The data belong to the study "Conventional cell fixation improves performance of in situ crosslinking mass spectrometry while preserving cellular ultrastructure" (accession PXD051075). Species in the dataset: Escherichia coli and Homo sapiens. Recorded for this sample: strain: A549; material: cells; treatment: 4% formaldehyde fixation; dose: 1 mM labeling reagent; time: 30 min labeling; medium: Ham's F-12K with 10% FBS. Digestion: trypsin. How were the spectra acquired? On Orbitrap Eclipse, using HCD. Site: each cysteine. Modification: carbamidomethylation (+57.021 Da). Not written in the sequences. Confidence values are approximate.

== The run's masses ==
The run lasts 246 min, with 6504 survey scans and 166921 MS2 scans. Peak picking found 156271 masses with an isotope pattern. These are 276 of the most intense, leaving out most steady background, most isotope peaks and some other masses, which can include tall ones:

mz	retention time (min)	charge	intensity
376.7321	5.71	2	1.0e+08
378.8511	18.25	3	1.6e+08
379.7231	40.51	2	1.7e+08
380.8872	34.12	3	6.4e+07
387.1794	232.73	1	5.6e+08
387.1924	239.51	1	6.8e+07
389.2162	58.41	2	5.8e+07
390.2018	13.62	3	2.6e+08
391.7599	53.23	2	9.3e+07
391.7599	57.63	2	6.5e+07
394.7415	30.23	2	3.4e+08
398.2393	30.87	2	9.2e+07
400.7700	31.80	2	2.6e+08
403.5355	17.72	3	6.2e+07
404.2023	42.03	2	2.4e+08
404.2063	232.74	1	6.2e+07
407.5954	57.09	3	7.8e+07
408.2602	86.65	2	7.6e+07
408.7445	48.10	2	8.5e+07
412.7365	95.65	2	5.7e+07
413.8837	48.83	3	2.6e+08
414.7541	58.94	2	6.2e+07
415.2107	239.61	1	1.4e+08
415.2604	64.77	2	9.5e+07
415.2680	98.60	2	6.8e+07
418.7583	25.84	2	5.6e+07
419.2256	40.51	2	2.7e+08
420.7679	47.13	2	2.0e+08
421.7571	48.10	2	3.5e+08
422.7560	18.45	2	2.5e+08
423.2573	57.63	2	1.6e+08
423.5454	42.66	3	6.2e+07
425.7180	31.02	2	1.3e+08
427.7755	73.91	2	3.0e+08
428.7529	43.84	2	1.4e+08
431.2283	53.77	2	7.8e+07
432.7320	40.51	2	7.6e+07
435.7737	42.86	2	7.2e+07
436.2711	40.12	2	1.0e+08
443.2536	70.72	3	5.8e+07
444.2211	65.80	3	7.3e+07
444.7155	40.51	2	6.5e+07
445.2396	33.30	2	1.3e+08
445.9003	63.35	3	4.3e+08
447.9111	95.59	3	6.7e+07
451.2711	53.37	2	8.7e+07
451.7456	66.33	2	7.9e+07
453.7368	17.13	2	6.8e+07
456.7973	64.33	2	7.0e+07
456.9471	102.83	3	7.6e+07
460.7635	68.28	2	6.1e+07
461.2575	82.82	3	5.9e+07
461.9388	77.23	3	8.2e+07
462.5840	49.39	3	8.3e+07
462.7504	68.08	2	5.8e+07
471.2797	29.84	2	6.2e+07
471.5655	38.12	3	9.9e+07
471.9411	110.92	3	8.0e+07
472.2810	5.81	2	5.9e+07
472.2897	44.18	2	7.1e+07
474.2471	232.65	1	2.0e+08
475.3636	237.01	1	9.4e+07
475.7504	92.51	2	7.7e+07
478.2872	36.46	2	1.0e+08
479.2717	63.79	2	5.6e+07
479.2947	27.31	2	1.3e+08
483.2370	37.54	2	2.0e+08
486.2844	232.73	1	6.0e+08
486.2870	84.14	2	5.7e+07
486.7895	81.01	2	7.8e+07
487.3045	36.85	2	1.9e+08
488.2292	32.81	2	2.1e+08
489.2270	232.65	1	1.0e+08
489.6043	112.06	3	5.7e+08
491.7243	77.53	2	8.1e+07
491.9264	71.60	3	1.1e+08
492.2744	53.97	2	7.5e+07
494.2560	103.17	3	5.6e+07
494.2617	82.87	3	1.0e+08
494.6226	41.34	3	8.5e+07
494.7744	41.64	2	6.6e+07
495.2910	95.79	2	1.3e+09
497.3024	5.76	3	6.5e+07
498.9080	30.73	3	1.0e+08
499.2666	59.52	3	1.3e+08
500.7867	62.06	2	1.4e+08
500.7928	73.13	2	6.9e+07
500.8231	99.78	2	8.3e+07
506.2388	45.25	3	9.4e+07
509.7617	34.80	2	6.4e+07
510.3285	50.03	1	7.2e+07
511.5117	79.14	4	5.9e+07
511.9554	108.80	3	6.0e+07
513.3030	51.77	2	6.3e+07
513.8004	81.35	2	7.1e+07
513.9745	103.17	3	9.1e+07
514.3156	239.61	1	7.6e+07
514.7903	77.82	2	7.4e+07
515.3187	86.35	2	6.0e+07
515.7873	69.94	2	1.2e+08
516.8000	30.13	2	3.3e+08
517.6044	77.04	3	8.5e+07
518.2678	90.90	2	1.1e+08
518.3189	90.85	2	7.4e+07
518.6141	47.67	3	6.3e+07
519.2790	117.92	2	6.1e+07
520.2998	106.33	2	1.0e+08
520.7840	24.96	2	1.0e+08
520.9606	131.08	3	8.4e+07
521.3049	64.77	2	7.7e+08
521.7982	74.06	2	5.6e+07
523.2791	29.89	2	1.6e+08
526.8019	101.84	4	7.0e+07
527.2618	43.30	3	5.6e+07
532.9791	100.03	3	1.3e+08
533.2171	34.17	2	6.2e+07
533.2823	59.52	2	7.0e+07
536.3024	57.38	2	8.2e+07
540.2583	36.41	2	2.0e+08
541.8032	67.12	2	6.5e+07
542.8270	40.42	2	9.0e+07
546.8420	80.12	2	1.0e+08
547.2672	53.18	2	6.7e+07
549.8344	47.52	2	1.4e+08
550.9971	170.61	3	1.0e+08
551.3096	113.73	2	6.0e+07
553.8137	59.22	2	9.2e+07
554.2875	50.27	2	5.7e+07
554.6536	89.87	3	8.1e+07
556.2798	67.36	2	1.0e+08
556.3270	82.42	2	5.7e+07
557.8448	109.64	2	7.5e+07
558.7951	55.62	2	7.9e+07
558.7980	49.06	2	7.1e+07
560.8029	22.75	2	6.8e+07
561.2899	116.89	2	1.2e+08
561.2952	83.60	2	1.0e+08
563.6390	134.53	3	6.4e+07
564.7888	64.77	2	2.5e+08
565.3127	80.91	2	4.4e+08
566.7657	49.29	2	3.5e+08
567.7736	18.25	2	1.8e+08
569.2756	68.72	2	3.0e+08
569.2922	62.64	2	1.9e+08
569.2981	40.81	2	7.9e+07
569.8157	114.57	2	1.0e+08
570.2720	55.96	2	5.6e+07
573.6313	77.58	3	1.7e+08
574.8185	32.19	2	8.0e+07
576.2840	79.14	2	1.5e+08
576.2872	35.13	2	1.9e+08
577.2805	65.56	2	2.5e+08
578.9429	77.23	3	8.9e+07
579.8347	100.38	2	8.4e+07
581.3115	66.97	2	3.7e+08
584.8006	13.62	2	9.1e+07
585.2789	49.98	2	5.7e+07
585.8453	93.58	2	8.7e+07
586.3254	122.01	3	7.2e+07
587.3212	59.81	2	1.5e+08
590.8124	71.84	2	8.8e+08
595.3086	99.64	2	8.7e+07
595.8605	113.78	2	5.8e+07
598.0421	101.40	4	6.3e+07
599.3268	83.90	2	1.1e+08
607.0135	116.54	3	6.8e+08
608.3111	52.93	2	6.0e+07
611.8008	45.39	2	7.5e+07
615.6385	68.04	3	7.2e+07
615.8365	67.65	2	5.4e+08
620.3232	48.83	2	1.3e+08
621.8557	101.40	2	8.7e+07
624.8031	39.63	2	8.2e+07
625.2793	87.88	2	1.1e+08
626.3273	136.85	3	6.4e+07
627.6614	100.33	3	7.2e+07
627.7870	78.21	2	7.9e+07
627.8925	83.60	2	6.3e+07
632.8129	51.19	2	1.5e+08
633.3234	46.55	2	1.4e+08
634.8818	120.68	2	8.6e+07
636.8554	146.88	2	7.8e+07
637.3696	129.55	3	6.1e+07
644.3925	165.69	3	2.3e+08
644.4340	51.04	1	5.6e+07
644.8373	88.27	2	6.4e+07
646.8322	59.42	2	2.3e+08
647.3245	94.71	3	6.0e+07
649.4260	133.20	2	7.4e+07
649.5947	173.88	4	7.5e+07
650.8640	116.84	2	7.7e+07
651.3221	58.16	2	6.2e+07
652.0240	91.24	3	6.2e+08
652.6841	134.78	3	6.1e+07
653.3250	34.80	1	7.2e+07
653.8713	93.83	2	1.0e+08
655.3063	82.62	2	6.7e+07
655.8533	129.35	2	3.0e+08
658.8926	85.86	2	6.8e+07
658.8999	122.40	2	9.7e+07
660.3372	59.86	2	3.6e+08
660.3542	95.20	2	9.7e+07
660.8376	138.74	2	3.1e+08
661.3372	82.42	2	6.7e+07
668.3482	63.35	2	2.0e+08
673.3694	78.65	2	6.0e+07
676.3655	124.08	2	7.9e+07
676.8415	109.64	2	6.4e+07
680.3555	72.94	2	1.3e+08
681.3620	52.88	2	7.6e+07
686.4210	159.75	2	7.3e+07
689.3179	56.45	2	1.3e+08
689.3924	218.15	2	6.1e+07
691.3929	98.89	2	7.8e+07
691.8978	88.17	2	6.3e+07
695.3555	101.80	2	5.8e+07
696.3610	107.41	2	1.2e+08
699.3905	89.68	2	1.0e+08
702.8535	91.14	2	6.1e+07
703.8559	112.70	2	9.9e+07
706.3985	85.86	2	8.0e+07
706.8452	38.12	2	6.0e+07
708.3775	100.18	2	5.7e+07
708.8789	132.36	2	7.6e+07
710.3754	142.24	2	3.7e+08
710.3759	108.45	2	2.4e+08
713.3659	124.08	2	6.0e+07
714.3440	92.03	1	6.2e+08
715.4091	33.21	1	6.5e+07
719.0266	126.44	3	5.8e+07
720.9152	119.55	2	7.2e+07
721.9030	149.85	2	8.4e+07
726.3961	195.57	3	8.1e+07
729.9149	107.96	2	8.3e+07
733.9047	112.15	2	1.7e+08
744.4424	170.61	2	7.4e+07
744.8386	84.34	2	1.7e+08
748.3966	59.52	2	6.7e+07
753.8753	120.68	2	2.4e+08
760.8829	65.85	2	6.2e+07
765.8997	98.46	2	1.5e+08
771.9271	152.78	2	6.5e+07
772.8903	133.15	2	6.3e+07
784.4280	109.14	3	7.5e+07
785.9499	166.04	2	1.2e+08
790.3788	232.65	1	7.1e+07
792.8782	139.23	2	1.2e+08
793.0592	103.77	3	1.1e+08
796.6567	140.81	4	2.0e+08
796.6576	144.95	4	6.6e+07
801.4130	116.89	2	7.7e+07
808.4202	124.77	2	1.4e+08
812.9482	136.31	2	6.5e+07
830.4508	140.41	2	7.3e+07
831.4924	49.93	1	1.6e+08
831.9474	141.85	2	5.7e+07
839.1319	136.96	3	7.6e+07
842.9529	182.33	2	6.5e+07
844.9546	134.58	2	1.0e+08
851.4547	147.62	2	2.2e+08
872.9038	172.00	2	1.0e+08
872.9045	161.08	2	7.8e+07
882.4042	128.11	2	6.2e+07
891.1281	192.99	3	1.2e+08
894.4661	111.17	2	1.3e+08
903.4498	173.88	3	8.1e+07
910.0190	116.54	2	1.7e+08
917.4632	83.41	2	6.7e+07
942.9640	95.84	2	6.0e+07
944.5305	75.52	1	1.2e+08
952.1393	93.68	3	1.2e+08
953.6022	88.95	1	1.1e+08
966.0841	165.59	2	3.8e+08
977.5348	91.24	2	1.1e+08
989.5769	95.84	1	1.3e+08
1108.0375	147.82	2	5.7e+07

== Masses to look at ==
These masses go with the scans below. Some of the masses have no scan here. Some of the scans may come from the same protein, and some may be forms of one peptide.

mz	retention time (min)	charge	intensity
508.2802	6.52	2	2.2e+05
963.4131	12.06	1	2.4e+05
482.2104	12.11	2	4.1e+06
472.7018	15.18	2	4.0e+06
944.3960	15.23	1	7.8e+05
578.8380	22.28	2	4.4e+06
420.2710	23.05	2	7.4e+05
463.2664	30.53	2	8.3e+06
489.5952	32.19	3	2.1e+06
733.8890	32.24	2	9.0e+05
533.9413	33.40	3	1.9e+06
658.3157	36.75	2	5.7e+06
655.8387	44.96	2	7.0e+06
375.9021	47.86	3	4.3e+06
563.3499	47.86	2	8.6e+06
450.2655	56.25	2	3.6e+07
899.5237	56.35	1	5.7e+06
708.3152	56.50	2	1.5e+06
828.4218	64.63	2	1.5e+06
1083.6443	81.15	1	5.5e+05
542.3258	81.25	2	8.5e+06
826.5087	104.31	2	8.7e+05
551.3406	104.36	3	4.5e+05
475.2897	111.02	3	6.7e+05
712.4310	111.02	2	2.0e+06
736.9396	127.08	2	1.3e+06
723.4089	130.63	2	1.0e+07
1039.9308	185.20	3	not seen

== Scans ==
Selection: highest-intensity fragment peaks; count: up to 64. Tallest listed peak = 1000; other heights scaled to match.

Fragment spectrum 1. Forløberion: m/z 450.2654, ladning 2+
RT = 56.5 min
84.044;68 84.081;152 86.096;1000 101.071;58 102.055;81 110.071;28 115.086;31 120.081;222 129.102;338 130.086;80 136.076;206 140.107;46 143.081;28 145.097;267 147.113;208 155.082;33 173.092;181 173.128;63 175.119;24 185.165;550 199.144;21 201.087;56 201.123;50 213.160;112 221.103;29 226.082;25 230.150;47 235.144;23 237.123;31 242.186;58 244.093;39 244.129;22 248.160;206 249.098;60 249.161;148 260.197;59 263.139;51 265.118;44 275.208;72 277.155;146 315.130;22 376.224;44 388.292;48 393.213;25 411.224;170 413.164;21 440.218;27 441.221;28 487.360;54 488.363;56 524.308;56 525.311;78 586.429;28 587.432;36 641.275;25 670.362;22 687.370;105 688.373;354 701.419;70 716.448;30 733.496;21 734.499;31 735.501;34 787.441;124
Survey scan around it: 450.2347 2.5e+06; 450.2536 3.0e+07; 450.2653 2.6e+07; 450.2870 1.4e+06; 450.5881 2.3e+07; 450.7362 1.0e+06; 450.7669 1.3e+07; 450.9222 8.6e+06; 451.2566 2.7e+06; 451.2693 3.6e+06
Identified fragments: 147.113 y1; 248.160 y2; 411.224 y3; 524.308 y4; 687.370 y5; 213.160 b2; 376.224 b3; 129.102 y1-H2O; 130.086 y1-NH3; 230.150 y2-H2O; 393.213 y3-H2O; 185.165 a2; 235.144 internal-VY-CO; 237.123 internal-YT-CO; 249.161 internal-YL-CO; 263.139 internal-VY; 265.118 internal-YT; 277.155 internal-YL; 440.218 internal-YLY; 84.081 K-NH3 immonium; 86.096 L/I immonium; 136.076 Y immonium
Peptide call: IVYLYTK - almost certain
From: Large ribosomal subunit protein eL34 (RPL34, P49207)
Probably co-isolated: TAAENEFVVLKK (3+), giving 173.092 b2; 244.129 b3; 275.208 y2; 388.292 y3; 487.360 y4; 586.429 y5; 733.496 y6

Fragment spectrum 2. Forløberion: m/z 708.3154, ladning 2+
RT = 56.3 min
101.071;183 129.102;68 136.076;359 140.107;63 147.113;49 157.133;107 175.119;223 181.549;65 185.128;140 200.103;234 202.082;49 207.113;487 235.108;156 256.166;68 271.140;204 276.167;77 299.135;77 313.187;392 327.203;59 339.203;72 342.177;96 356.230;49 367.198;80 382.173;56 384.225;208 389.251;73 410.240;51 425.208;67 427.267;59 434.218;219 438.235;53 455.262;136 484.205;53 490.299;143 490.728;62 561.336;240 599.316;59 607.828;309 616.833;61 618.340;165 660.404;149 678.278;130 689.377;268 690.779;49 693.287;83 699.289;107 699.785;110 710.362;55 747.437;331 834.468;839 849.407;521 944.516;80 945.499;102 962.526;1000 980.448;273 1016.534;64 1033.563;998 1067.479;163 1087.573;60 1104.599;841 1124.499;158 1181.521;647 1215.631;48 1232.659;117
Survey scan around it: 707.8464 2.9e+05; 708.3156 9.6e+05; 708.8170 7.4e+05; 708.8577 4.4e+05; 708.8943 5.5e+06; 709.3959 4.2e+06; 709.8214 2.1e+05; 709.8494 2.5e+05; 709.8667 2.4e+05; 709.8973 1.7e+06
Identified fragments: 175.119 y1; 434.218 y3; 618.340 y4; 689.377 y5; 849.407 y6; 425.208 y6²⁺; 980.448 y7; 490.728 y7²⁺; 1067.479 y8; 1124.499 y9; 1181.521 y10; 235.108 b2; 207.113 a2; 202.082 internal-GGS; 136.076 Y immonium
Peptide call: AYGGSMCAK(prop)CVR - highly likely
From: Large ribosomal subunit protein eL34 (RPL34, P49207)

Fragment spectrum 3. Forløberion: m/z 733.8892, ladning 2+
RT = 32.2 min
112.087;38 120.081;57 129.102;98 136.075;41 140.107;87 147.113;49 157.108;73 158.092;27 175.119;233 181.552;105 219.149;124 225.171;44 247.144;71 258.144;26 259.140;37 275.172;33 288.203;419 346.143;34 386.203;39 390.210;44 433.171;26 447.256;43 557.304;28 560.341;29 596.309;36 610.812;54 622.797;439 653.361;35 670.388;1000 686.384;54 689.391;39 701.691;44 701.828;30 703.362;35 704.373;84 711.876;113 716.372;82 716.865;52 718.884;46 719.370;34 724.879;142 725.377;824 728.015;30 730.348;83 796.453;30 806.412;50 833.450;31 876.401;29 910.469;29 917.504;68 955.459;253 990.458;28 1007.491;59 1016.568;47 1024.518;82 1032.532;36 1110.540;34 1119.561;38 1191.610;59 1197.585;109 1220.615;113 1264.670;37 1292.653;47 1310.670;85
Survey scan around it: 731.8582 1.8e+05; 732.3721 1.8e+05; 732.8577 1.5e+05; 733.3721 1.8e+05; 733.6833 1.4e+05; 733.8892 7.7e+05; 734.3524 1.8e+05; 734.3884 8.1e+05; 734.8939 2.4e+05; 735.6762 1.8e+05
Identified fragments: 175.119 y1; 833.450 y7; 1197.585 y10; 1310.670 y11; 806.412 b7; 1007.491 b9; 1191.610 b10; 596.309 b10²⁺; 1292.653 b11; 157.108 y1-H2O; 158.092 y1-NH3; 259.140 y2-NH3; 557.304 y4-NH3; 990.458 b9-NH3; 1264.670 a11; 724.879 p-H2O²⁺; 725.377 p-NH3²⁺; 386.203 internal-SNK(prop); 112.087 R-NH3 immonium; 136.075 Y immonium
Peptide call: RLSYNTASNK(prop)TR - highly likely
From: Large ribosomal subunit protein eL34 (RPL34, P49207)

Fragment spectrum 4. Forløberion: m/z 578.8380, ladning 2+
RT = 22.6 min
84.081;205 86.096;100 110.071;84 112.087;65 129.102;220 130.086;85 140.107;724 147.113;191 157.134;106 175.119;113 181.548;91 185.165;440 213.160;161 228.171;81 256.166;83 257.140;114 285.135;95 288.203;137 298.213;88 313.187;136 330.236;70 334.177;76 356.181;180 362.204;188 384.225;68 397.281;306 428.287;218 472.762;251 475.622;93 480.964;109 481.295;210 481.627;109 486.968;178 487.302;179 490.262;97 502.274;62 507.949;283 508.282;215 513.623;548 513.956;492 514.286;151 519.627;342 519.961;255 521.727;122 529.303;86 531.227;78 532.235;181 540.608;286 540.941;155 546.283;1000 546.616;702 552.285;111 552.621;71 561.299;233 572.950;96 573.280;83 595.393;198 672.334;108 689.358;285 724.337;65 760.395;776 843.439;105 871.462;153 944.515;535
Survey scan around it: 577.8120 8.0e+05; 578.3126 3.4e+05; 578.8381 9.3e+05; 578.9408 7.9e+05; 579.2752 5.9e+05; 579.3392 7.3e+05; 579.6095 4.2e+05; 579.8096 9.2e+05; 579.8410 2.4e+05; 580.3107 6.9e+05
Identified fragments: 147.113 y1; 362.204 y3; 490.262 y4; 561.299 y5; 689.358 y6; 760.395 y7; 944.515 y8; 472.762 y8²⁺; 529.303 y9²⁺; 213.160 b2; 397.281 b3; 129.102 y1-H2O; 130.086 y1-NH3; 672.334 y6-NH3; 185.165 a2; 384.225 internal-K(prop)AQ; 84.081 K-NH3 immonium; 86.096 L/I immonium
Peptide call: VLK(prop)AQAQSQK - highly likely
From: Large ribosomal subunit protein eL34 (RPL34, P49207)

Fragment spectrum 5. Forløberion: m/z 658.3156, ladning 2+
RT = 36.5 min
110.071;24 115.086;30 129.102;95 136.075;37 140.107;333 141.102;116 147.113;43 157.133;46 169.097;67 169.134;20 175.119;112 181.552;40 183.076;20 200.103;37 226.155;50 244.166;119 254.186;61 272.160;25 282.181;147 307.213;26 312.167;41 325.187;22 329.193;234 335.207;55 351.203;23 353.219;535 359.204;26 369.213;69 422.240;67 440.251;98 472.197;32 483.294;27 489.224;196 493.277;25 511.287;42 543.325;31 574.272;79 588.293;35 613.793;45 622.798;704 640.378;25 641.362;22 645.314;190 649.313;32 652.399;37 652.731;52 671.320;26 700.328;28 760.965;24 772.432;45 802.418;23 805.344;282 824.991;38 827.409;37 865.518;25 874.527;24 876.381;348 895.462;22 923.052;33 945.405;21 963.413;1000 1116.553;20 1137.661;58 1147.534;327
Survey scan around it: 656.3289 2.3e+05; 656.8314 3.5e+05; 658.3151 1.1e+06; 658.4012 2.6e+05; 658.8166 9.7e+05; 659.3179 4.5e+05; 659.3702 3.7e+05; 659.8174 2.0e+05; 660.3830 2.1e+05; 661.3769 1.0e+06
Identified fragments: 175.119 y1; 329.193 y3; 489.224 y4; 588.293 y5; 645.314 y6; 805.344 y7; 876.381 y8; 963.413 y9; 1147.534 y10; 574.272 y10²⁺; 622.798 y11²⁺; 169.097 b2; 353.219 b3; 440.251 b4; 511.287 b5; 671.320 b6; 827.409 b8; 312.167 y3-NH3; 472.197 y4-NH3; 945.405 y9-H2O; 613.793 y11-H2O²⁺; 335.207 b3-H2O; 422.240 b4-H2O; 493.277 b5-H2O; 141.102 a2; 483.294 a5; 649.313 p-H2O²⁺; 244.166 internal-K(prop)S-CO; 254.186 internal-PK(prop)-CO; 272.160 internal-K(prop)S; 282.181 internal-PK(prop); 351.203 internal-PK(prop)S-H2O; 369.213 internal-PK(prop)S
Peptide call: APK(prop)SACGVCPGR - highly likely
From: Large ribosomal subunit protein eL34 (RPL34, P49207)

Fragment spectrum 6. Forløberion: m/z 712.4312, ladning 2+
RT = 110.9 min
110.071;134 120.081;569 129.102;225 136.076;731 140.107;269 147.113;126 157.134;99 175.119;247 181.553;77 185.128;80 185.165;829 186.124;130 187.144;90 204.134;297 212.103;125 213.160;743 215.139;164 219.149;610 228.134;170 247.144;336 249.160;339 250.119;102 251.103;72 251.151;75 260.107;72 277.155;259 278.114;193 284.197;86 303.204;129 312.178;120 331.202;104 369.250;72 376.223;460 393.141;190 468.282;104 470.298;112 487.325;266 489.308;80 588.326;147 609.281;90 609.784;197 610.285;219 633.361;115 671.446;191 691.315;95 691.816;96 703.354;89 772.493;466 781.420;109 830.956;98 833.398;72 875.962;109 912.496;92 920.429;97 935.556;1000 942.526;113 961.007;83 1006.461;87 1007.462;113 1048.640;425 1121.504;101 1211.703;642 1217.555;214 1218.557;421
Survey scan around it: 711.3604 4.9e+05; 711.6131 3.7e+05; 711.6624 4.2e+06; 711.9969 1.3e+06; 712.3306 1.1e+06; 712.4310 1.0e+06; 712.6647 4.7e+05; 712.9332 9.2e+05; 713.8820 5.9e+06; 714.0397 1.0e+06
Compared with scan 1, the neutral mass is about 524.33 Da heavier. The peaks in common include scan 1's b2, b3 and y1. Moved by the same mass: that scan's y2 to 772.493 (y6 here), y3 to 935.556 (y7 here), y4 to 1048.640 (y8 here), y5 to 1211.703 (y9 here).
Identified fragments: 147.113 y1; 204.134 y2; 303.204 y3; 487.325 y4; 671.446 y5; 772.493 y6; 935.556 y7; 468.282 y7²⁺; 1048.640 y8; 1211.703 y9; 213.160 b2; 376.223 b3; 489.308 b4; 129.102 y1-H2O; 186.124 y2-H2O; 470.298 y4-NH3; 185.165 a2; 249.160 internal-YL-CO; 277.155 internal-YL; 284.197 internal-K(prop)V; 369.250 internal-K(prop)K(prop); 633.361 internal-YTK(prop)K(prop); 136.076 Y immonium
Peptide call: IVYLYTK(prop)K(prop)VGK - highly likely
From: Large ribosomal subunit protein eL34 (RPL34, P49207)

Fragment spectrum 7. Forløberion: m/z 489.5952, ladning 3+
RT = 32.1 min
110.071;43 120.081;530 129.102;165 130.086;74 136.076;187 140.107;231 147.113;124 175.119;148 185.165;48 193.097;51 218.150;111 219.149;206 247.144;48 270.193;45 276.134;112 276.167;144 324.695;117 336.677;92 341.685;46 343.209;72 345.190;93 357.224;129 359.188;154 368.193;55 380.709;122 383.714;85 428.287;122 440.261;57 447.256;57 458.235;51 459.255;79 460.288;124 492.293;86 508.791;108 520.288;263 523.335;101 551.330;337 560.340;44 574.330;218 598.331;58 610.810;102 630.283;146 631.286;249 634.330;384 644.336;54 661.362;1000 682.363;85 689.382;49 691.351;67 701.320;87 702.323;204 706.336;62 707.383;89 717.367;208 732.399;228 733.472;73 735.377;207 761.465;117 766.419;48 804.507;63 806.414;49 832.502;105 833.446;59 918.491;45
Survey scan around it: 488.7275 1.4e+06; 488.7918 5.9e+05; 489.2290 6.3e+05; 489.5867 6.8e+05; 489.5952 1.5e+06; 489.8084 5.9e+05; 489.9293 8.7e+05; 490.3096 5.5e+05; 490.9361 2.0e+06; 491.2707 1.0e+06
Same neutral mass as scan 3, in a different charge state and at about the same time. Recurring here: that scan's b7, y1 and y7.
Identified fragments: 175.119 y1; 276.167 y2; 460.288 y3; 574.330 y4; 661.362 y5; 732.399 y6; 833.446 y7; 270.193 b2; 357.224 b3; 520.288 b4; 634.330 b5; 735.377 b6; 368.193 b6²⁺; 806.414 b7; 644.336 y5-NH3; 717.367 b6-H2O; 359.188 b6-H2O²⁺; 492.293 a4; 707.383 a6; 136.076 Y immonium
Peptide call: RLSYNTASNK(prop)TR - highly likely
From: Large ribosomal subunit protein eL34 (RPL34, P49207)

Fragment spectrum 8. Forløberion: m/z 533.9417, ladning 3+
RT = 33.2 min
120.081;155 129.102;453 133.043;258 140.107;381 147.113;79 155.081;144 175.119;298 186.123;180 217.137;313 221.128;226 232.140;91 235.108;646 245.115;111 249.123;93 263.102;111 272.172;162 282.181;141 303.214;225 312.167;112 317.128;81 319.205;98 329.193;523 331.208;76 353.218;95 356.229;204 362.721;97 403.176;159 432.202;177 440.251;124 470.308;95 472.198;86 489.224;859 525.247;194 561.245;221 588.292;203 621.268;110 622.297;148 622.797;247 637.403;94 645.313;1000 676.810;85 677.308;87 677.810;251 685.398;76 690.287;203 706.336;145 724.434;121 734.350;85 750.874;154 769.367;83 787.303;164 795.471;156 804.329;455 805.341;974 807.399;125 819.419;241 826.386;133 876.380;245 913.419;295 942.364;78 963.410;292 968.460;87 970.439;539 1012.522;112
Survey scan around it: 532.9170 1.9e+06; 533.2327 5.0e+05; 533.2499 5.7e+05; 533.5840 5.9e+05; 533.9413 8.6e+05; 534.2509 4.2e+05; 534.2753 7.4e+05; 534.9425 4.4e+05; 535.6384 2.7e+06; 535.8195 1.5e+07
Relative to scan 5, this peptide measures about 284.19 Da heavier. Recurring here: scan 5's y3, y4, y5, y6, y7, y8, y9 and y11²⁺. Moved by the same mass: that scan's b3 to 637.403 (b6 here), b4 to 724.434 (b7 here), b5 to 795.471 (b8 here).
Identified fragments: 175.119 y1; 232.140 y2; 329.193 y3; 489.224 y4; 245.115 y4²⁺; 588.292 y5; 645.313 y6; 805.341 y7; 403.176 y7²⁺; 876.380 y8; 963.410 y9; 622.797 y11²⁺; 750.874 y14²⁺; 356.229 b4; 637.403 b6; 319.205 b6²⁺; 724.434 b7; 362.721 b7²⁺; 795.471 b8; 1012.522 b10; 312.167 y3-NH3; 472.198 y4-NH3; 129.102 a2; 155.081 internal-PG; 186.123 internal-GK; 282.181 internal-PK(prop); 317.128 internal-CGV; 353.218 internal-APK(prop); 440.251 internal-APK(prop)S; 133.043 C(cam) immonium
Peptide call: VGKAPK(prop)SACGVCPGR - highly likely
From: Large ribosomal subunit protein eL34 (RPL34, P49207)

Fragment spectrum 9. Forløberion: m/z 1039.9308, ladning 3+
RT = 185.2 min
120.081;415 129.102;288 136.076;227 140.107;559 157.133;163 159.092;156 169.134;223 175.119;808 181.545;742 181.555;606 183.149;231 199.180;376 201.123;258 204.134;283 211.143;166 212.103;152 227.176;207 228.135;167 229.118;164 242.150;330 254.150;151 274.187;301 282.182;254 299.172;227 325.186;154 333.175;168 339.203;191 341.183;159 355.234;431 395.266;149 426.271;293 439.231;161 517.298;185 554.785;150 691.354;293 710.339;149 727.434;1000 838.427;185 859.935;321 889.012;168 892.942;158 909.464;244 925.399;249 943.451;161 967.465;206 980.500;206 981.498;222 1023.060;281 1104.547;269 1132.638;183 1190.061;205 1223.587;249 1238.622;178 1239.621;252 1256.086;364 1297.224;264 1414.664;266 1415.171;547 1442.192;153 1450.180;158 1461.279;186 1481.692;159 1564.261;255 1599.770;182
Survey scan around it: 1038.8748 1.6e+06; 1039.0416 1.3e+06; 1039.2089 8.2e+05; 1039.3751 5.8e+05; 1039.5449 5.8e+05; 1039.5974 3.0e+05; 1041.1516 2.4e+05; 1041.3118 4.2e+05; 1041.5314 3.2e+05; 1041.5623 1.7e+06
Identified fragments: 204.134 y2; 333.175 y3; 517.298 y5; 727.434 y7; 227.176 b2; 355.234 b3; 426.271 b4; 129.102 y1-H2O; 199.180 a2; 159.092 W immonium
Peptide call: LLQAVTDLGWSRPTLIQEK(prop)AIPLALEGK at M+1 - less likely
From: Probable ATP-dependent RNA helicase DDX56 (DDX56, Q9NY93), if the peptide is right

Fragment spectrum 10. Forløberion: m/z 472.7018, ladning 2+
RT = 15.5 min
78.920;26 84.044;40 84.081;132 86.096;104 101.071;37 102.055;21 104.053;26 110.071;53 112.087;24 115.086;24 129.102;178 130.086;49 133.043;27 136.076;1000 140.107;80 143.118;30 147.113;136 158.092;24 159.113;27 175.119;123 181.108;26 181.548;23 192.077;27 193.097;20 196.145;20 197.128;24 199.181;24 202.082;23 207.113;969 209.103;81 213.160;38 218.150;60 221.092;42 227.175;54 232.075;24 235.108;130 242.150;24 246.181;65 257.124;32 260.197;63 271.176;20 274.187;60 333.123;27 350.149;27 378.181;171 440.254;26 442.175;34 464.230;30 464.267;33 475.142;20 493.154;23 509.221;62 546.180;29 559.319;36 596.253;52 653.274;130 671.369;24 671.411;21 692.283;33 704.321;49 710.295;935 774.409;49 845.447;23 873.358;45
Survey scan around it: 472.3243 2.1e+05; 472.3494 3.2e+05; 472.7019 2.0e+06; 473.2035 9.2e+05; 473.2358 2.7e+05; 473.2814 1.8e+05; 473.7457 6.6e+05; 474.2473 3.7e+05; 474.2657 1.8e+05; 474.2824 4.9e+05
Compared with scan 2, this peptide measures about 471.23 Da lighter. Recurring here: scan 2's b2. Moved by the same mass: scan 2's y4 to 147.113 (y1 here), y5 to 218.150 (y2 here), y6 to 378.181 (y3 here), y7 to 509.221 (y4 here), y8 to 596.253 (y5 here).
Identified fragments: 147.113 y1; 218.150 y2; 378.181 y3; 509.221 y4; 596.253 y5; 653.274 y6; 710.295 y7; 873.358 y8; 235.108 b2; 129.102 y1-H2O; 130.086 y1-NH3; 692.283 y7-H2O; 207.113 a2; 193.097 internal-YG-CO; 202.082 internal-GGS; 221.092 internal-YG; 232.075 internal-CA; 333.123 internal-GGSM; 84.081 K-NH3 immonium; 104.053 M immonium; 133.043 C(cam) immonium; 136.076 Y immonium
Peptide call: AYGGSMCAK - almost certain
From: Large ribosomal subunit protein eL34 (RPL34, P49207)

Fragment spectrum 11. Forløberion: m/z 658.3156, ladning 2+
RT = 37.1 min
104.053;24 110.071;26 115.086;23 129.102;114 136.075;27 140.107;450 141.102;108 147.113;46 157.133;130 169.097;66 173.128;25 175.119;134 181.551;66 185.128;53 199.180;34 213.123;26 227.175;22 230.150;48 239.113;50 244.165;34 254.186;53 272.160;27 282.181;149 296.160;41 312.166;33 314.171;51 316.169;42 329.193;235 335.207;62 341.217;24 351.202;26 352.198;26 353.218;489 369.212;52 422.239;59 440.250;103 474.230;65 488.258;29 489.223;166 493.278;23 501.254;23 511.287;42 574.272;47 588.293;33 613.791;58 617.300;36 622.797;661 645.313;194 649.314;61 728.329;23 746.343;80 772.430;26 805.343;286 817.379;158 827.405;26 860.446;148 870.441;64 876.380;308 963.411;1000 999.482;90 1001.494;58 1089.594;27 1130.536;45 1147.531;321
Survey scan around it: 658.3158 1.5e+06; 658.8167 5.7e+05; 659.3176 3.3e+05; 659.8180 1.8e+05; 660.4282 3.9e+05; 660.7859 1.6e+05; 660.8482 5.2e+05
The same precursor as scan 5. The peaks in common include that scan's y5, y6, y7, y8, y9, y10, y10²⁺ and y11²⁺.
Identified fragments: 175.119 y1; 329.193 y3; 489.223 y4; 588.293 y5; 645.313 y6; 805.343 y7; 876.380 y8; 963.411 y9; 1147.531 y10; 574.272 y10²⁺; 622.797 y11²⁺; 169.097 b2; 353.218 b3; 440.250 b4; 511.287 b5; 827.405 b8; 312.166 y3-NH3; 613.791 y11-H2O²⁺; 335.207 b3-H2O; 422.239 b4-H2O; 493.278 b5-H2O; 141.102 a2; 649.314 p-H2O²⁺; 244.165 internal-K(prop)S-CO; 254.186 internal-PK(prop)-CO; 272.160 internal-K(prop)S; 282.181 internal-PK(prop); 351.202 internal-PK(prop)S-H2O; 369.212 internal-PK(prop)S
Peptide call: APK(prop)SACGVCPGR - highly likely
From: Large ribosomal subunit protein eL34 (RPL34, P49207)

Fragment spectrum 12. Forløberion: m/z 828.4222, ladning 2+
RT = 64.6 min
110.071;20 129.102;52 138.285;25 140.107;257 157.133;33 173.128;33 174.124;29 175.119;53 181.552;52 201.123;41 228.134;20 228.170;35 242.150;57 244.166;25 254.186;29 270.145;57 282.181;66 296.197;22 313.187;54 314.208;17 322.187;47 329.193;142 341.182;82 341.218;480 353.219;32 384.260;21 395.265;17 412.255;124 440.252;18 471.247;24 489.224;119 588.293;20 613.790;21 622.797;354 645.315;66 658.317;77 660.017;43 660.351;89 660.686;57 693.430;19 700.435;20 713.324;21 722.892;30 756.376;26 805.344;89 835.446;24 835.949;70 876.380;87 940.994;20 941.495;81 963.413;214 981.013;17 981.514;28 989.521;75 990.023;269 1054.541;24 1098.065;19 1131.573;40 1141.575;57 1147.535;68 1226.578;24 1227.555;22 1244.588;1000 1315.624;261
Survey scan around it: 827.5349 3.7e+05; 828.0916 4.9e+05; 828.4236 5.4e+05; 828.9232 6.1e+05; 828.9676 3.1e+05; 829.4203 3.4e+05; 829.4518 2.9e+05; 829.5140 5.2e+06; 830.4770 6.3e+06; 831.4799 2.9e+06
Relative to scan 8, this peptide measures about 56.03 Da heavier. The peaks in common include scan 8's y3, y4, y5, y6, y7, y8, y9 and y11²⁺. Moved by the same mass: that scan's b4 to 412.255, b6 to 693.430.
Identified fragments: 175.119 y1; 329.193 y3; 489.224 y4; 588.293 y5; 645.315 y6; 805.344 y7; 876.380 y8; 963.413 y9; 1147.535 y10; 1244.588 y11; 622.797 y11²⁺; 1315.624 y12; 658.317 y12²⁺; 341.218 b3; 412.255 b4; 693.430 b6; 1226.578 y11-H2O; 1227.555 y11-NH3; 613.790 y11-H2O²⁺; 129.102 a2; 384.260 a4; 242.150 internal-GK(prop); 254.186 internal-PK(prop)-CO; 282.181 internal-PK(prop); 313.187 internal-GK(prop)A; 353.219 internal-K(prop)AP; 440.252 internal-APK(prop)S
Peptide call: VGK(prop)APK(prop)SACGVCPGR - highly likely
From: Large ribosomal subunit protein eL34 (RPL34, P49207)

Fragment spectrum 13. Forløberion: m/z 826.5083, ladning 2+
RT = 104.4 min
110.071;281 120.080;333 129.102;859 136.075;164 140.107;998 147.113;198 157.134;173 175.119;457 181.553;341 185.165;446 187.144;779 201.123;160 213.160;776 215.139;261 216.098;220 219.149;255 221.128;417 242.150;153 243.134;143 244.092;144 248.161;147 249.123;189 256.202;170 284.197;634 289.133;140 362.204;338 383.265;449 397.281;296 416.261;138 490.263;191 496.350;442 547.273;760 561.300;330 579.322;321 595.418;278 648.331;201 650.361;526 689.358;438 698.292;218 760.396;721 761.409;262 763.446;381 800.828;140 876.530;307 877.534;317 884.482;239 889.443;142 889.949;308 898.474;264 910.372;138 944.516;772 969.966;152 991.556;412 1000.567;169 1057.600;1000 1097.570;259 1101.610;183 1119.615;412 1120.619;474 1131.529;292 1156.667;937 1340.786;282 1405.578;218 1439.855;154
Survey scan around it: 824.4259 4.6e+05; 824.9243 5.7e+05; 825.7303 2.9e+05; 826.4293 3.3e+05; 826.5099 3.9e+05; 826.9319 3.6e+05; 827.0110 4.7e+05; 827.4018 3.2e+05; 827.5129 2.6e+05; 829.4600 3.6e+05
Relative to scan 4, the neutral mass is about 495.34 Da heavier. Recurring here: scan 4's y1, y3, y4, y5, y6, y7 and y8.
Identified fragments: 147.113 y1; 362.204 y3; 490.263 y4; 561.300 y5; 689.358 y6; 760.396 y7; 944.516 y8; 1057.600 y9; 1156.667 y10; 1340.786 y11; 1439.855 y12; 213.160 b2; 496.350 b4; 595.418 b5; 129.102 y1-H2O; 185.165 a2; 383.265 internal-VVK(prop); 397.281 internal-K(prop)VL
Peptide call: IVVK(prop)VLK(prop)AQAQSQK - highly likely
From: Large ribosomal subunit protein eL34 (RPL34, P49207)

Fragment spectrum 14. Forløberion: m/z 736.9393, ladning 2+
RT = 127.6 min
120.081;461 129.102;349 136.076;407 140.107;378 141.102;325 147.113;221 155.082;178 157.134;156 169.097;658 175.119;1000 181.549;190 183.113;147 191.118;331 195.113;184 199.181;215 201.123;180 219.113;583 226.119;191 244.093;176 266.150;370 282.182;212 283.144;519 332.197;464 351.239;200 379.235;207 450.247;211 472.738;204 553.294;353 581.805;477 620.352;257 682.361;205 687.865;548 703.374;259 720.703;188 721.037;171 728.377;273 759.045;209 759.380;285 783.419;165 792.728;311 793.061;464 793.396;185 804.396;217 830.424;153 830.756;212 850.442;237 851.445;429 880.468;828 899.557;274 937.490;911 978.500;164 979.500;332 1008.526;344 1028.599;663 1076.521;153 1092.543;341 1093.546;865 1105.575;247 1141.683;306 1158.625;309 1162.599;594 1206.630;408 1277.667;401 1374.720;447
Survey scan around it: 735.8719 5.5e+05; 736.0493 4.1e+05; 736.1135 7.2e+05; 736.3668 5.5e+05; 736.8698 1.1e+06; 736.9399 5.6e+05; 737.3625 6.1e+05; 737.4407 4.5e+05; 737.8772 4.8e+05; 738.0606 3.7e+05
Identified fragments: 147.113 y1; 899.557 y7; 1028.599 y8; 1141.683 y9; 219.113 b2; 332.197 b3; 129.102 y1-H2O; 191.118 a2; 120.081 F immonium
Peptide call: AFLIEEQK(prop)IVVK - more likely than not
From: Large ribosomal subunit protein eL34 (RPL34, P49207), if the peptide is right

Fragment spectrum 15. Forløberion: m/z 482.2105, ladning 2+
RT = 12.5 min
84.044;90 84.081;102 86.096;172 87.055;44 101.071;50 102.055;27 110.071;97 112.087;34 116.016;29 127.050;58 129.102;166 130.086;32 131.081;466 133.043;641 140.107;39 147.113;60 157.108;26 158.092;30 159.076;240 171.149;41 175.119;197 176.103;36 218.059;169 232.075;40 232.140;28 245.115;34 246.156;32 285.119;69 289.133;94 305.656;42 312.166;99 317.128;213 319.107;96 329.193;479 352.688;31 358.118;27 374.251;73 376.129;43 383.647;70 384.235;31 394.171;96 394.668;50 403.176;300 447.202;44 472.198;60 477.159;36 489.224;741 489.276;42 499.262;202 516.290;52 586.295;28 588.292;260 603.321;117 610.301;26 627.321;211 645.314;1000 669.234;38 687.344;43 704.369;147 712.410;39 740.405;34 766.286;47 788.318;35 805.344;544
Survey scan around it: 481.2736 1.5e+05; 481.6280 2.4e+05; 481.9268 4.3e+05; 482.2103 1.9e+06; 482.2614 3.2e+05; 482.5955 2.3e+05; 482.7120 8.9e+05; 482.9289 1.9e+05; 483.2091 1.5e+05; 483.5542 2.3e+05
Relative to scan 5, this peptide measures about 352.21 Da lighter. Recurring here: that scan's y1, y3, y4, y5, y6 and y7. Shifted by that mass: that scan's b5 to 159.076 (b2 here), b6 to 319.107 (b3 here).
Identified fragments: 175.119 y1; 232.140 y2; 329.193 y3; 489.224 y4; 245.115 y4²⁺; 588.292 y5; 645.314 y6; 805.344 y7; 403.176 y7²⁺; 159.076 b2; 319.107 b3; 376.129 b4; 157.108 y1-H2O; 158.092 y1-NH3; 312.166 y3-NH3; 472.198 y4-NH3; 788.318 y7-NH3; 358.118 b4-H2O; 131.081 a2; 218.059 internal-CG; 232.075 internal-AC; 317.128 internal-CGV; 477.159 internal-CGVC; 112.087 R-NH3 immonium; 133.043 C(cam) immonium
Peptide call: SACGVCPGR - almost certain
From: Large ribosomal subunit protein eL34 (RPL34, P49207)
Probably co-isolated: RQVDQLTNDKAR (3+), giving 246.156 y2; 374.251 y3; 384.235 b3; 489.276 y4; 499.262 b4; 603.321 y5; 627.321 b5; 704.369 y6; 740.405 b6

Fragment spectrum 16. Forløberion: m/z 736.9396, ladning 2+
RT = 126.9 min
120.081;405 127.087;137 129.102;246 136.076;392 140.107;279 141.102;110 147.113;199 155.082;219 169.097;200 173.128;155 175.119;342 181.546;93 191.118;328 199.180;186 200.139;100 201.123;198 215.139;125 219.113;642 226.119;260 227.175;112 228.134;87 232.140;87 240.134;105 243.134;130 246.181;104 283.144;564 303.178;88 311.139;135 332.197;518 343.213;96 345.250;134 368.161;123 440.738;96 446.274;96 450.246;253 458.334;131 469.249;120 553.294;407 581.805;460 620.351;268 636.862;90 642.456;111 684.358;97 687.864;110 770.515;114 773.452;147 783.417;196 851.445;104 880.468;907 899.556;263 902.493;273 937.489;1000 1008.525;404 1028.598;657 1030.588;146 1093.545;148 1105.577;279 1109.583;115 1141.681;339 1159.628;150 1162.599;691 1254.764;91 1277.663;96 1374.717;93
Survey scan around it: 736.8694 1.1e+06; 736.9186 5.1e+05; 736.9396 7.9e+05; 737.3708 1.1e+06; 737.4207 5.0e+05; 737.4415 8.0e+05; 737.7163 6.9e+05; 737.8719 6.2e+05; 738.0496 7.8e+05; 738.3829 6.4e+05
Identified fragments: 147.113 y1; 246.181 y2; 345.250 y3; 458.334 y4; 642.456 y5; 770.515 y6; 899.556 y7; 1028.598 y8; 1141.681 y9; 1254.764 y10; 219.113 b2; 332.197 b3; 129.102 y1-H2O; 191.118 a2; 120.081 F immonium
Peptide call: AFLIEEQK(prop)IVVK - highly likely
From: Large ribosomal subunit protein eL34 (RPL34, P49207)

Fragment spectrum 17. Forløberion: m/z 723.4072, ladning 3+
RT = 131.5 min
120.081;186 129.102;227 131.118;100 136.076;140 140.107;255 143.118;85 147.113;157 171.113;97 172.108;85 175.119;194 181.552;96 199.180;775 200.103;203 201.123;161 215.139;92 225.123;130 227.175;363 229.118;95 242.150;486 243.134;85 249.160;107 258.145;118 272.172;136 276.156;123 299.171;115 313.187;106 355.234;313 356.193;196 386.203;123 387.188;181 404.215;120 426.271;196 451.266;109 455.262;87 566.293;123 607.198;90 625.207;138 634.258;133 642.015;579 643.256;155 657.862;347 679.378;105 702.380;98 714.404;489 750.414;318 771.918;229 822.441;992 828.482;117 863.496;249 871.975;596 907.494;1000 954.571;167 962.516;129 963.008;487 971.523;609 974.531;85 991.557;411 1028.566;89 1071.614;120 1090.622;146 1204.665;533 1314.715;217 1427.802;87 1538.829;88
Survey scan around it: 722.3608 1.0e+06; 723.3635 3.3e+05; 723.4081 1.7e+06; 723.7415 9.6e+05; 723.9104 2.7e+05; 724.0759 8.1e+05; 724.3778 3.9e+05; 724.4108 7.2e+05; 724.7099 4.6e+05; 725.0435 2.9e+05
Identified fragments: 147.113 y1; 276.156 y2; 404.215 y3; 828.482 y7; 1071.614 y9; 1314.715 y11; 657.862 y11²⁺; 1427.802 y12; 714.404 y12²⁺; 771.918 y13²⁺; 822.441 y14²⁺; 871.975 y15²⁺; 907.494 y16²⁺; 971.523 y17²⁺; 227.175 b2; 355.234 b3; 426.271 b4; 1538.829 b14; 129.102 y1-H2O; 258.145 y2-H2O; 386.203 y3-H2O; 387.188 y3-NH3; 962.516 y17-H2O²⁺; 963.008 y17-NH3²⁺; 199.180 a2; 143.118 internal-AV-CO; 171.113 internal-AV; 172.108 internal-QA-CO; 200.103 internal-QA; 201.123 internal-VT; 215.139 internal-TL; 229.118 internal-DL; 299.171 internal-QAV; 313.187 internal-LQA
Peptide call: LLQAVTDLGWSRPTLIQEK - almost certain
From: Probable ATP-dependent RNA helicase DDX56 (DDX56, Q9NY93)
Probably co-isolated: LQNVQIALDYLR (2+), giving 175.119 y1; 242.150 b2; 356.193 b3; 451.266 y3; 455.262 b4; 566.293 y4; 679.378 y5; 750.414 y6; 863.496 y7; 991.557 y8; 1090.622 y9; 1204.665 y10

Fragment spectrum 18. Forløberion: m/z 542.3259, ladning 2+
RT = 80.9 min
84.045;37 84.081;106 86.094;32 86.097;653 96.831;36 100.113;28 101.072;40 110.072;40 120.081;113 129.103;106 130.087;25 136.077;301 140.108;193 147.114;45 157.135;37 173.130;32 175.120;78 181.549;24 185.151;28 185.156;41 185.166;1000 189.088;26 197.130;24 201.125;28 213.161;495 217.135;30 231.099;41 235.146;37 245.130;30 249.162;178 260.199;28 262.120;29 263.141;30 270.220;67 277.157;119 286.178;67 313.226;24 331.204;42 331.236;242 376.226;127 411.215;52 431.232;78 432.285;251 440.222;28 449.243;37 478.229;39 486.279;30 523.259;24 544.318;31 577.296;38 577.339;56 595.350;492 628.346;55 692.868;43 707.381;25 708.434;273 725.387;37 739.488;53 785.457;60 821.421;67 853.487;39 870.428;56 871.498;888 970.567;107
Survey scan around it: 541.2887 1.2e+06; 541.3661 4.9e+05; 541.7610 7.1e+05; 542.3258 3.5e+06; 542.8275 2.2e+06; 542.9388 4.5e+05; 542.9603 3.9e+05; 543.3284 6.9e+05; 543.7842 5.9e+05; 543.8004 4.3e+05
Relative to scan 6, the neutral mass is about 340.21 Da lighter. Shared peaks include that scan's b2, b3 and y1. Shifted by that mass: that scan's y5 to 331.236 (y2 here), y6 to 432.285 (y3 here), y7 to 595.350 (y4 here), y8 to 708.434 (y5 here), y9 to 871.498 (y6 here).
Identified fragments: 147.114 y1; 331.236 y2; 432.285 y3; 595.350 y4; 708.434 y5; 871.498 y6; 970.567 y7; 213.161 b2; 376.226 b3; 129.103 y1-H2O; 130.087 y1-NH3; 313.226 y2-H2O; 577.339 y4-H2O; 853.487 y6-H2O; 185.166 a2; 235.146 internal-VY-CO; 249.162 internal-YL-CO; 263.141 internal-VY; 277.157 internal-YL; 286.178 internal-TK(prop); 431.232 internal-YTK(prop)-H2O; 440.222 internal-YLY; 449.243 internal-YTK(prop); 84.081 K-NH3 immonium; 86.097 L/I immonium; 136.077 Y immonium
Peptide call: IVYLYTK(prop)K - highly likely
From: Large ribosomal subunit protein eL34 (RPL34, P49207)

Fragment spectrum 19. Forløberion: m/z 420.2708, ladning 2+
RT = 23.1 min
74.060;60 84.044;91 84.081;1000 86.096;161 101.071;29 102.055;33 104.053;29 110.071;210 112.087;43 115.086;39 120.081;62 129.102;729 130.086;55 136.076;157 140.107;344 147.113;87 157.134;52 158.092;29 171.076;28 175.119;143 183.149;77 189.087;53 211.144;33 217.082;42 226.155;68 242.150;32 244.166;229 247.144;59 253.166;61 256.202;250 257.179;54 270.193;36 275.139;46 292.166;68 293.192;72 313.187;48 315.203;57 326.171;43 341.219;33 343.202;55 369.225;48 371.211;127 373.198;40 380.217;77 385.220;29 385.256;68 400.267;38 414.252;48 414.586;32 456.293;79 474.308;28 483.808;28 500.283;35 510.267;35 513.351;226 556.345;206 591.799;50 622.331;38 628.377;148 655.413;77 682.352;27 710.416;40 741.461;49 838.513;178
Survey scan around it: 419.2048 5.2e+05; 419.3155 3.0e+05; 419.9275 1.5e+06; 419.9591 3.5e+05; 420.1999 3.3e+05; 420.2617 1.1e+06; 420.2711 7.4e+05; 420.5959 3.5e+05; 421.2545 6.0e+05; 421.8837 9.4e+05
Identified fragments: 147.113 y1; 244.166 y2; 315.203 y3; 556.345 y5; 655.413 y6; 341.219 b3; 129.102 y1-H2O; 130.086 y1-NH3; 226.155 y2-H2O; 157.134 a1; 256.202 a2; 84.081 K-NH3 immonium
Peptide call: K(prop)VGK(prop)APK - more likely than not
From: Large ribosomal subunit protein eL34 (RPL34, P49207), if the peptide is right

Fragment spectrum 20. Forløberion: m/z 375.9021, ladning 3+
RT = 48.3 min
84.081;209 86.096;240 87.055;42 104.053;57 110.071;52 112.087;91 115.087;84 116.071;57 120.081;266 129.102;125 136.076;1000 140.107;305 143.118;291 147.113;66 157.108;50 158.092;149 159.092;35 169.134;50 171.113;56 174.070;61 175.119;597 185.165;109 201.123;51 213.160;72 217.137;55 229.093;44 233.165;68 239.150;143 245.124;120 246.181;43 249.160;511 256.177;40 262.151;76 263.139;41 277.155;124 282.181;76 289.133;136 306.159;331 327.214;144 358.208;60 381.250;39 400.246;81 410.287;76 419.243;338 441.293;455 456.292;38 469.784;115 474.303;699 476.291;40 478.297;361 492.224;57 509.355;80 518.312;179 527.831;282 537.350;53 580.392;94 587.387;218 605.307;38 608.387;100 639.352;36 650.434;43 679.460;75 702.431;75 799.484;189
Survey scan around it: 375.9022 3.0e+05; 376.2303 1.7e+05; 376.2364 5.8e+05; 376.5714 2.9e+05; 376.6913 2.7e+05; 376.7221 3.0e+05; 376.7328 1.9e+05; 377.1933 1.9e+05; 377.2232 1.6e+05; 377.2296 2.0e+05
Identified fragments: 175.119 y1; 306.159 y2; 419.243 y3; 518.312 y4; 702.431 y5; 799.484 y6; 400.246 y6²⁺; 478.297 y7²⁺; 527.831 y8²⁺; 171.113 b2; 327.214 b3; 608.387 b5; 476.291 b8²⁺; 157.108 y1-H2O; 158.092 y1-NH3; 289.133 y2-NH3; 469.784 y7-NH3²⁺; 143.118 a2; 580.392 a5; 381.250 internal-PK(prop)V; 537.350 internal-VRPK(prop); 86.096 L/I immonium; 104.053 M immonium; 112.087 R-NH3 immonium
Peptide call: AVRPK(prop)VLMR - highly likely
From: Large ribosomal subunit protein eL34 (RPL34, P49207)

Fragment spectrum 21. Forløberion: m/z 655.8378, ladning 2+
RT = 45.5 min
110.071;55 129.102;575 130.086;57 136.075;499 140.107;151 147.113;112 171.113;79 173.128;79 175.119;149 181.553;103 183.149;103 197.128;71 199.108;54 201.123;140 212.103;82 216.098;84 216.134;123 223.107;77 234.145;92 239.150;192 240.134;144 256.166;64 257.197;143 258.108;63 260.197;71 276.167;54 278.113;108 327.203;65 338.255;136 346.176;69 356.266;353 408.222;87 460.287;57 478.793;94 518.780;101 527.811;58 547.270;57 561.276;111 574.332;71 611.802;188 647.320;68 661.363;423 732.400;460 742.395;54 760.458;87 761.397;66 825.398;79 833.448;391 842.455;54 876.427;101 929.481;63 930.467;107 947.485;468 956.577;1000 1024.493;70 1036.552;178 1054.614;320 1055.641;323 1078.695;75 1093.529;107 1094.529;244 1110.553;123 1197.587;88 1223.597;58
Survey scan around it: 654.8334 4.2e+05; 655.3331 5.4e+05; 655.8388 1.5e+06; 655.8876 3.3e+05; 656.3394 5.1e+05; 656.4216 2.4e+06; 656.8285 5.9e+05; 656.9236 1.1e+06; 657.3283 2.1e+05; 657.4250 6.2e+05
Relative to scan 7, the neutral mass is about 156.10 Da lighter. Recurring here: scan 7's y1, y2, y3, y4, y5, y6 and y7. Moved by the same mass: that scan's b3 to 201.123 (b2 here).
Identified fragments: 175.119 y1; 276.167 y2; 460.287 y3; 574.332 y4; 661.363 y5; 732.400 y6; 833.448 y7; 947.485 y8; 1110.553 y9; 1197.587 y10; 201.123 b2; 408.222 y7-H2O²⁺; 929.481 y8-H2O; 930.467 y8-NH3; 1093.529 y9-NH3; 547.270 y9-NH3²⁺; 346.176 b3-H2O; 173.128 a2; 647.320 p-NH3²⁺; 136.075 Y immonium
Peptide call: LSYNTASNK(prop)TR - highly likely
From: Large ribosomal subunit protein eL34 (RPL34, P49207)

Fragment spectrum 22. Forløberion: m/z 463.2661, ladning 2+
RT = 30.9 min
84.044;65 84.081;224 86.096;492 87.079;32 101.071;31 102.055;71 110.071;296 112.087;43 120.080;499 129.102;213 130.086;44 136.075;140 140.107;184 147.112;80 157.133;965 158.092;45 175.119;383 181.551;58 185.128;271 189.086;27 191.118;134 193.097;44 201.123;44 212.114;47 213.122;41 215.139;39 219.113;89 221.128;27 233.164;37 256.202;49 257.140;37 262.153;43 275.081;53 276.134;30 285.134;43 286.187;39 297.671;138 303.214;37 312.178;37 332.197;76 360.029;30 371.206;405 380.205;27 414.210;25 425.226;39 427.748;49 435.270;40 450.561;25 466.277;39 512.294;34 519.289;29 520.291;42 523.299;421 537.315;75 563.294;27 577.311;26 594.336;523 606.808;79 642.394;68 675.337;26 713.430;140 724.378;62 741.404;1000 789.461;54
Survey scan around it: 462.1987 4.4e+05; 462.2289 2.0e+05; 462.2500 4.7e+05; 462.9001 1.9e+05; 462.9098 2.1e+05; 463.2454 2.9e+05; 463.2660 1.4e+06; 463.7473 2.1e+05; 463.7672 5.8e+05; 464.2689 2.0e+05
Identified fragments: 175.119 y1; 303.214 y2; 466.277 y3; 523.299 y4; 262.153 y4²⁺; 594.336 y5; 297.671 y5²⁺; 741.404 y6; 371.206 y6²⁺; 427.748 y7²⁺; 185.128 b2; 332.197 b3; 158.092 y1-NH3; 286.187 y2-NH3; 577.311 y5-NH3; 724.378 y6-NH3; 157.133 a2; 191.118 internal-FA-CO; 219.113 internal-FA; 276.134 internal-FAG; 84.081 K-NH3 immonium; 86.096 L/I immonium; 112.087 R-NH3 immonium; 120.080 F immonium; 136.075 Y immonium
Peptide call: AIFAGYKR - almost certain
From: Large ribosomal subunit protein eL33 (RPL35A, P18077)

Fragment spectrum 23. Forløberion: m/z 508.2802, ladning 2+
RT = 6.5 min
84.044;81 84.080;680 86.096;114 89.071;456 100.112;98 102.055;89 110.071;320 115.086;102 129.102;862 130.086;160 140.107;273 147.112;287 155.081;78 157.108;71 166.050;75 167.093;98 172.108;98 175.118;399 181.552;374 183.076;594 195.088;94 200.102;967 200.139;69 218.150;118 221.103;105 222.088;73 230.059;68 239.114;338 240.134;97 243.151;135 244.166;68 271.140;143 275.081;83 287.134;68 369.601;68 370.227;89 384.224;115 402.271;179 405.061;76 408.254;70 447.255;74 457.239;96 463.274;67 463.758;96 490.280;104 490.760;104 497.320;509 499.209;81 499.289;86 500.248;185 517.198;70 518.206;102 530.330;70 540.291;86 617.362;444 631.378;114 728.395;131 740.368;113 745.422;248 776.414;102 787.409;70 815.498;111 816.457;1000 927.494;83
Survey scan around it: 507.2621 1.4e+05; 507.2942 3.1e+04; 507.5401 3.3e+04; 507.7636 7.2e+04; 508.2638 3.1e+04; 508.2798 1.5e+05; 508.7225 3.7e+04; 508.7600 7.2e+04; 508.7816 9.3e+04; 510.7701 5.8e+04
Identified fragments: 147.112 y1; 218.150 y2; 402.271 y3; 530.330 y4; 617.362 y5; 745.422 y6; 816.457 y7; 200.102 b2; 271.140 b3; 129.102 y1-H2O; 130.086 y1-NH3; 200.139 y2-H2O; 728.395 y6-NH3; 927.494 y8-NH3; 463.758 y8-H2O²⁺; 183.076 b2-NH3; 172.108 a2; 287.134 internal-AQS; 384.224 internal-QK(prop)A; 84.044 Q-NH3 immonium; 84.080 K-NH3 immonium
Peptide call: AQAQSQK(prop)AK - highly likely
From: Large ribosomal subunit protein eL34 (RPL34, P49207)

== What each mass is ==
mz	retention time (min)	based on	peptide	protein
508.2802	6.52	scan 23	AQAQSQK(prop)AK	RPL34
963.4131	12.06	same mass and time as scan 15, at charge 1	SACGVCPGR	RPL34
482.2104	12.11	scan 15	SACGVCPGR	RPL34
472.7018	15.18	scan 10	AYGGSMCAK	RPL34
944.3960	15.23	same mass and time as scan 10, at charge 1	AYGGSMCAK	RPL34
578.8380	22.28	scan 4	VLK(prop)AQAQSQK	RPL34
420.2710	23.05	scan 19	K(prop)VGK(prop)APK (uncertain)	RPL34, if the peptide is right
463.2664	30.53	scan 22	AIFAGYKR	RPL35A
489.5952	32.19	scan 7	RLSYNTASNK(prop)TR	RPL34
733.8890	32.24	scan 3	RLSYNTASNK(prop)TR	RPL34
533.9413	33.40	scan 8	VGKAPK(prop)SACGVCPGR	RPL34
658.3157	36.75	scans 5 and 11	APK(prop)SACGVCPGR	RPL34
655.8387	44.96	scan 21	LSYNTASNK(prop)TR	RPL34
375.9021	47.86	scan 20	AVRPK(prop)VLMR	RPL34
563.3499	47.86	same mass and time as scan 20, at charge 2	AVRPK(prop)VLMR	RPL34
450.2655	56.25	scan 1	IVYLYTK	RPL34
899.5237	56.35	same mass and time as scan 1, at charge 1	IVYLYTK	RPL34
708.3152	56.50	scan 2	AYGGSMCAK(prop)CVR	RPL34
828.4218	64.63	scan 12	VGK(prop)APK(prop)SACGVCPGR	RPL34
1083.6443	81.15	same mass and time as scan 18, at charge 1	IVYLYTK(prop)K	RPL34
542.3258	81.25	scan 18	IVYLYTK(prop)K	RPL34
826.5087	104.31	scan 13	IVVK(prop)VLK(prop)AQAQSQK	RPL34
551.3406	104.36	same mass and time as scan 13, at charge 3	IVVK(prop)VLK(prop)AQAQSQK	RPL34
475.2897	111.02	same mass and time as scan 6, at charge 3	IVYLYTK(prop)K(prop)VGK	RPL34
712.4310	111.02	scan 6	IVYLYTK(prop)K(prop)VGK	RPL34
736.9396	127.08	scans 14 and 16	AFLIEEQK(prop)IVVK	RPL34
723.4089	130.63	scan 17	LLQAVTDLGWSRPTLIQEK	DDX56
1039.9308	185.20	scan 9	LLQAVTDLGWSRPTLIQEK(prop)AIPLALEGK at M+1 (only a guess)	DDX56, if the peptide is right

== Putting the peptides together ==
- Scans 1, 2, 3, 4, 5, 6, 7, 8, 10, 11, 12, 13, 15, 16, 18, 20, 21 and 23: 15 peptides of Large ribosomal subunit protein eL34 (RPL34, P49207). These scans cover residues 10-21, 30-52, 58-66, 77-88 and 94-117 of its 117 residues. Scans 14 and 19 may belong here too.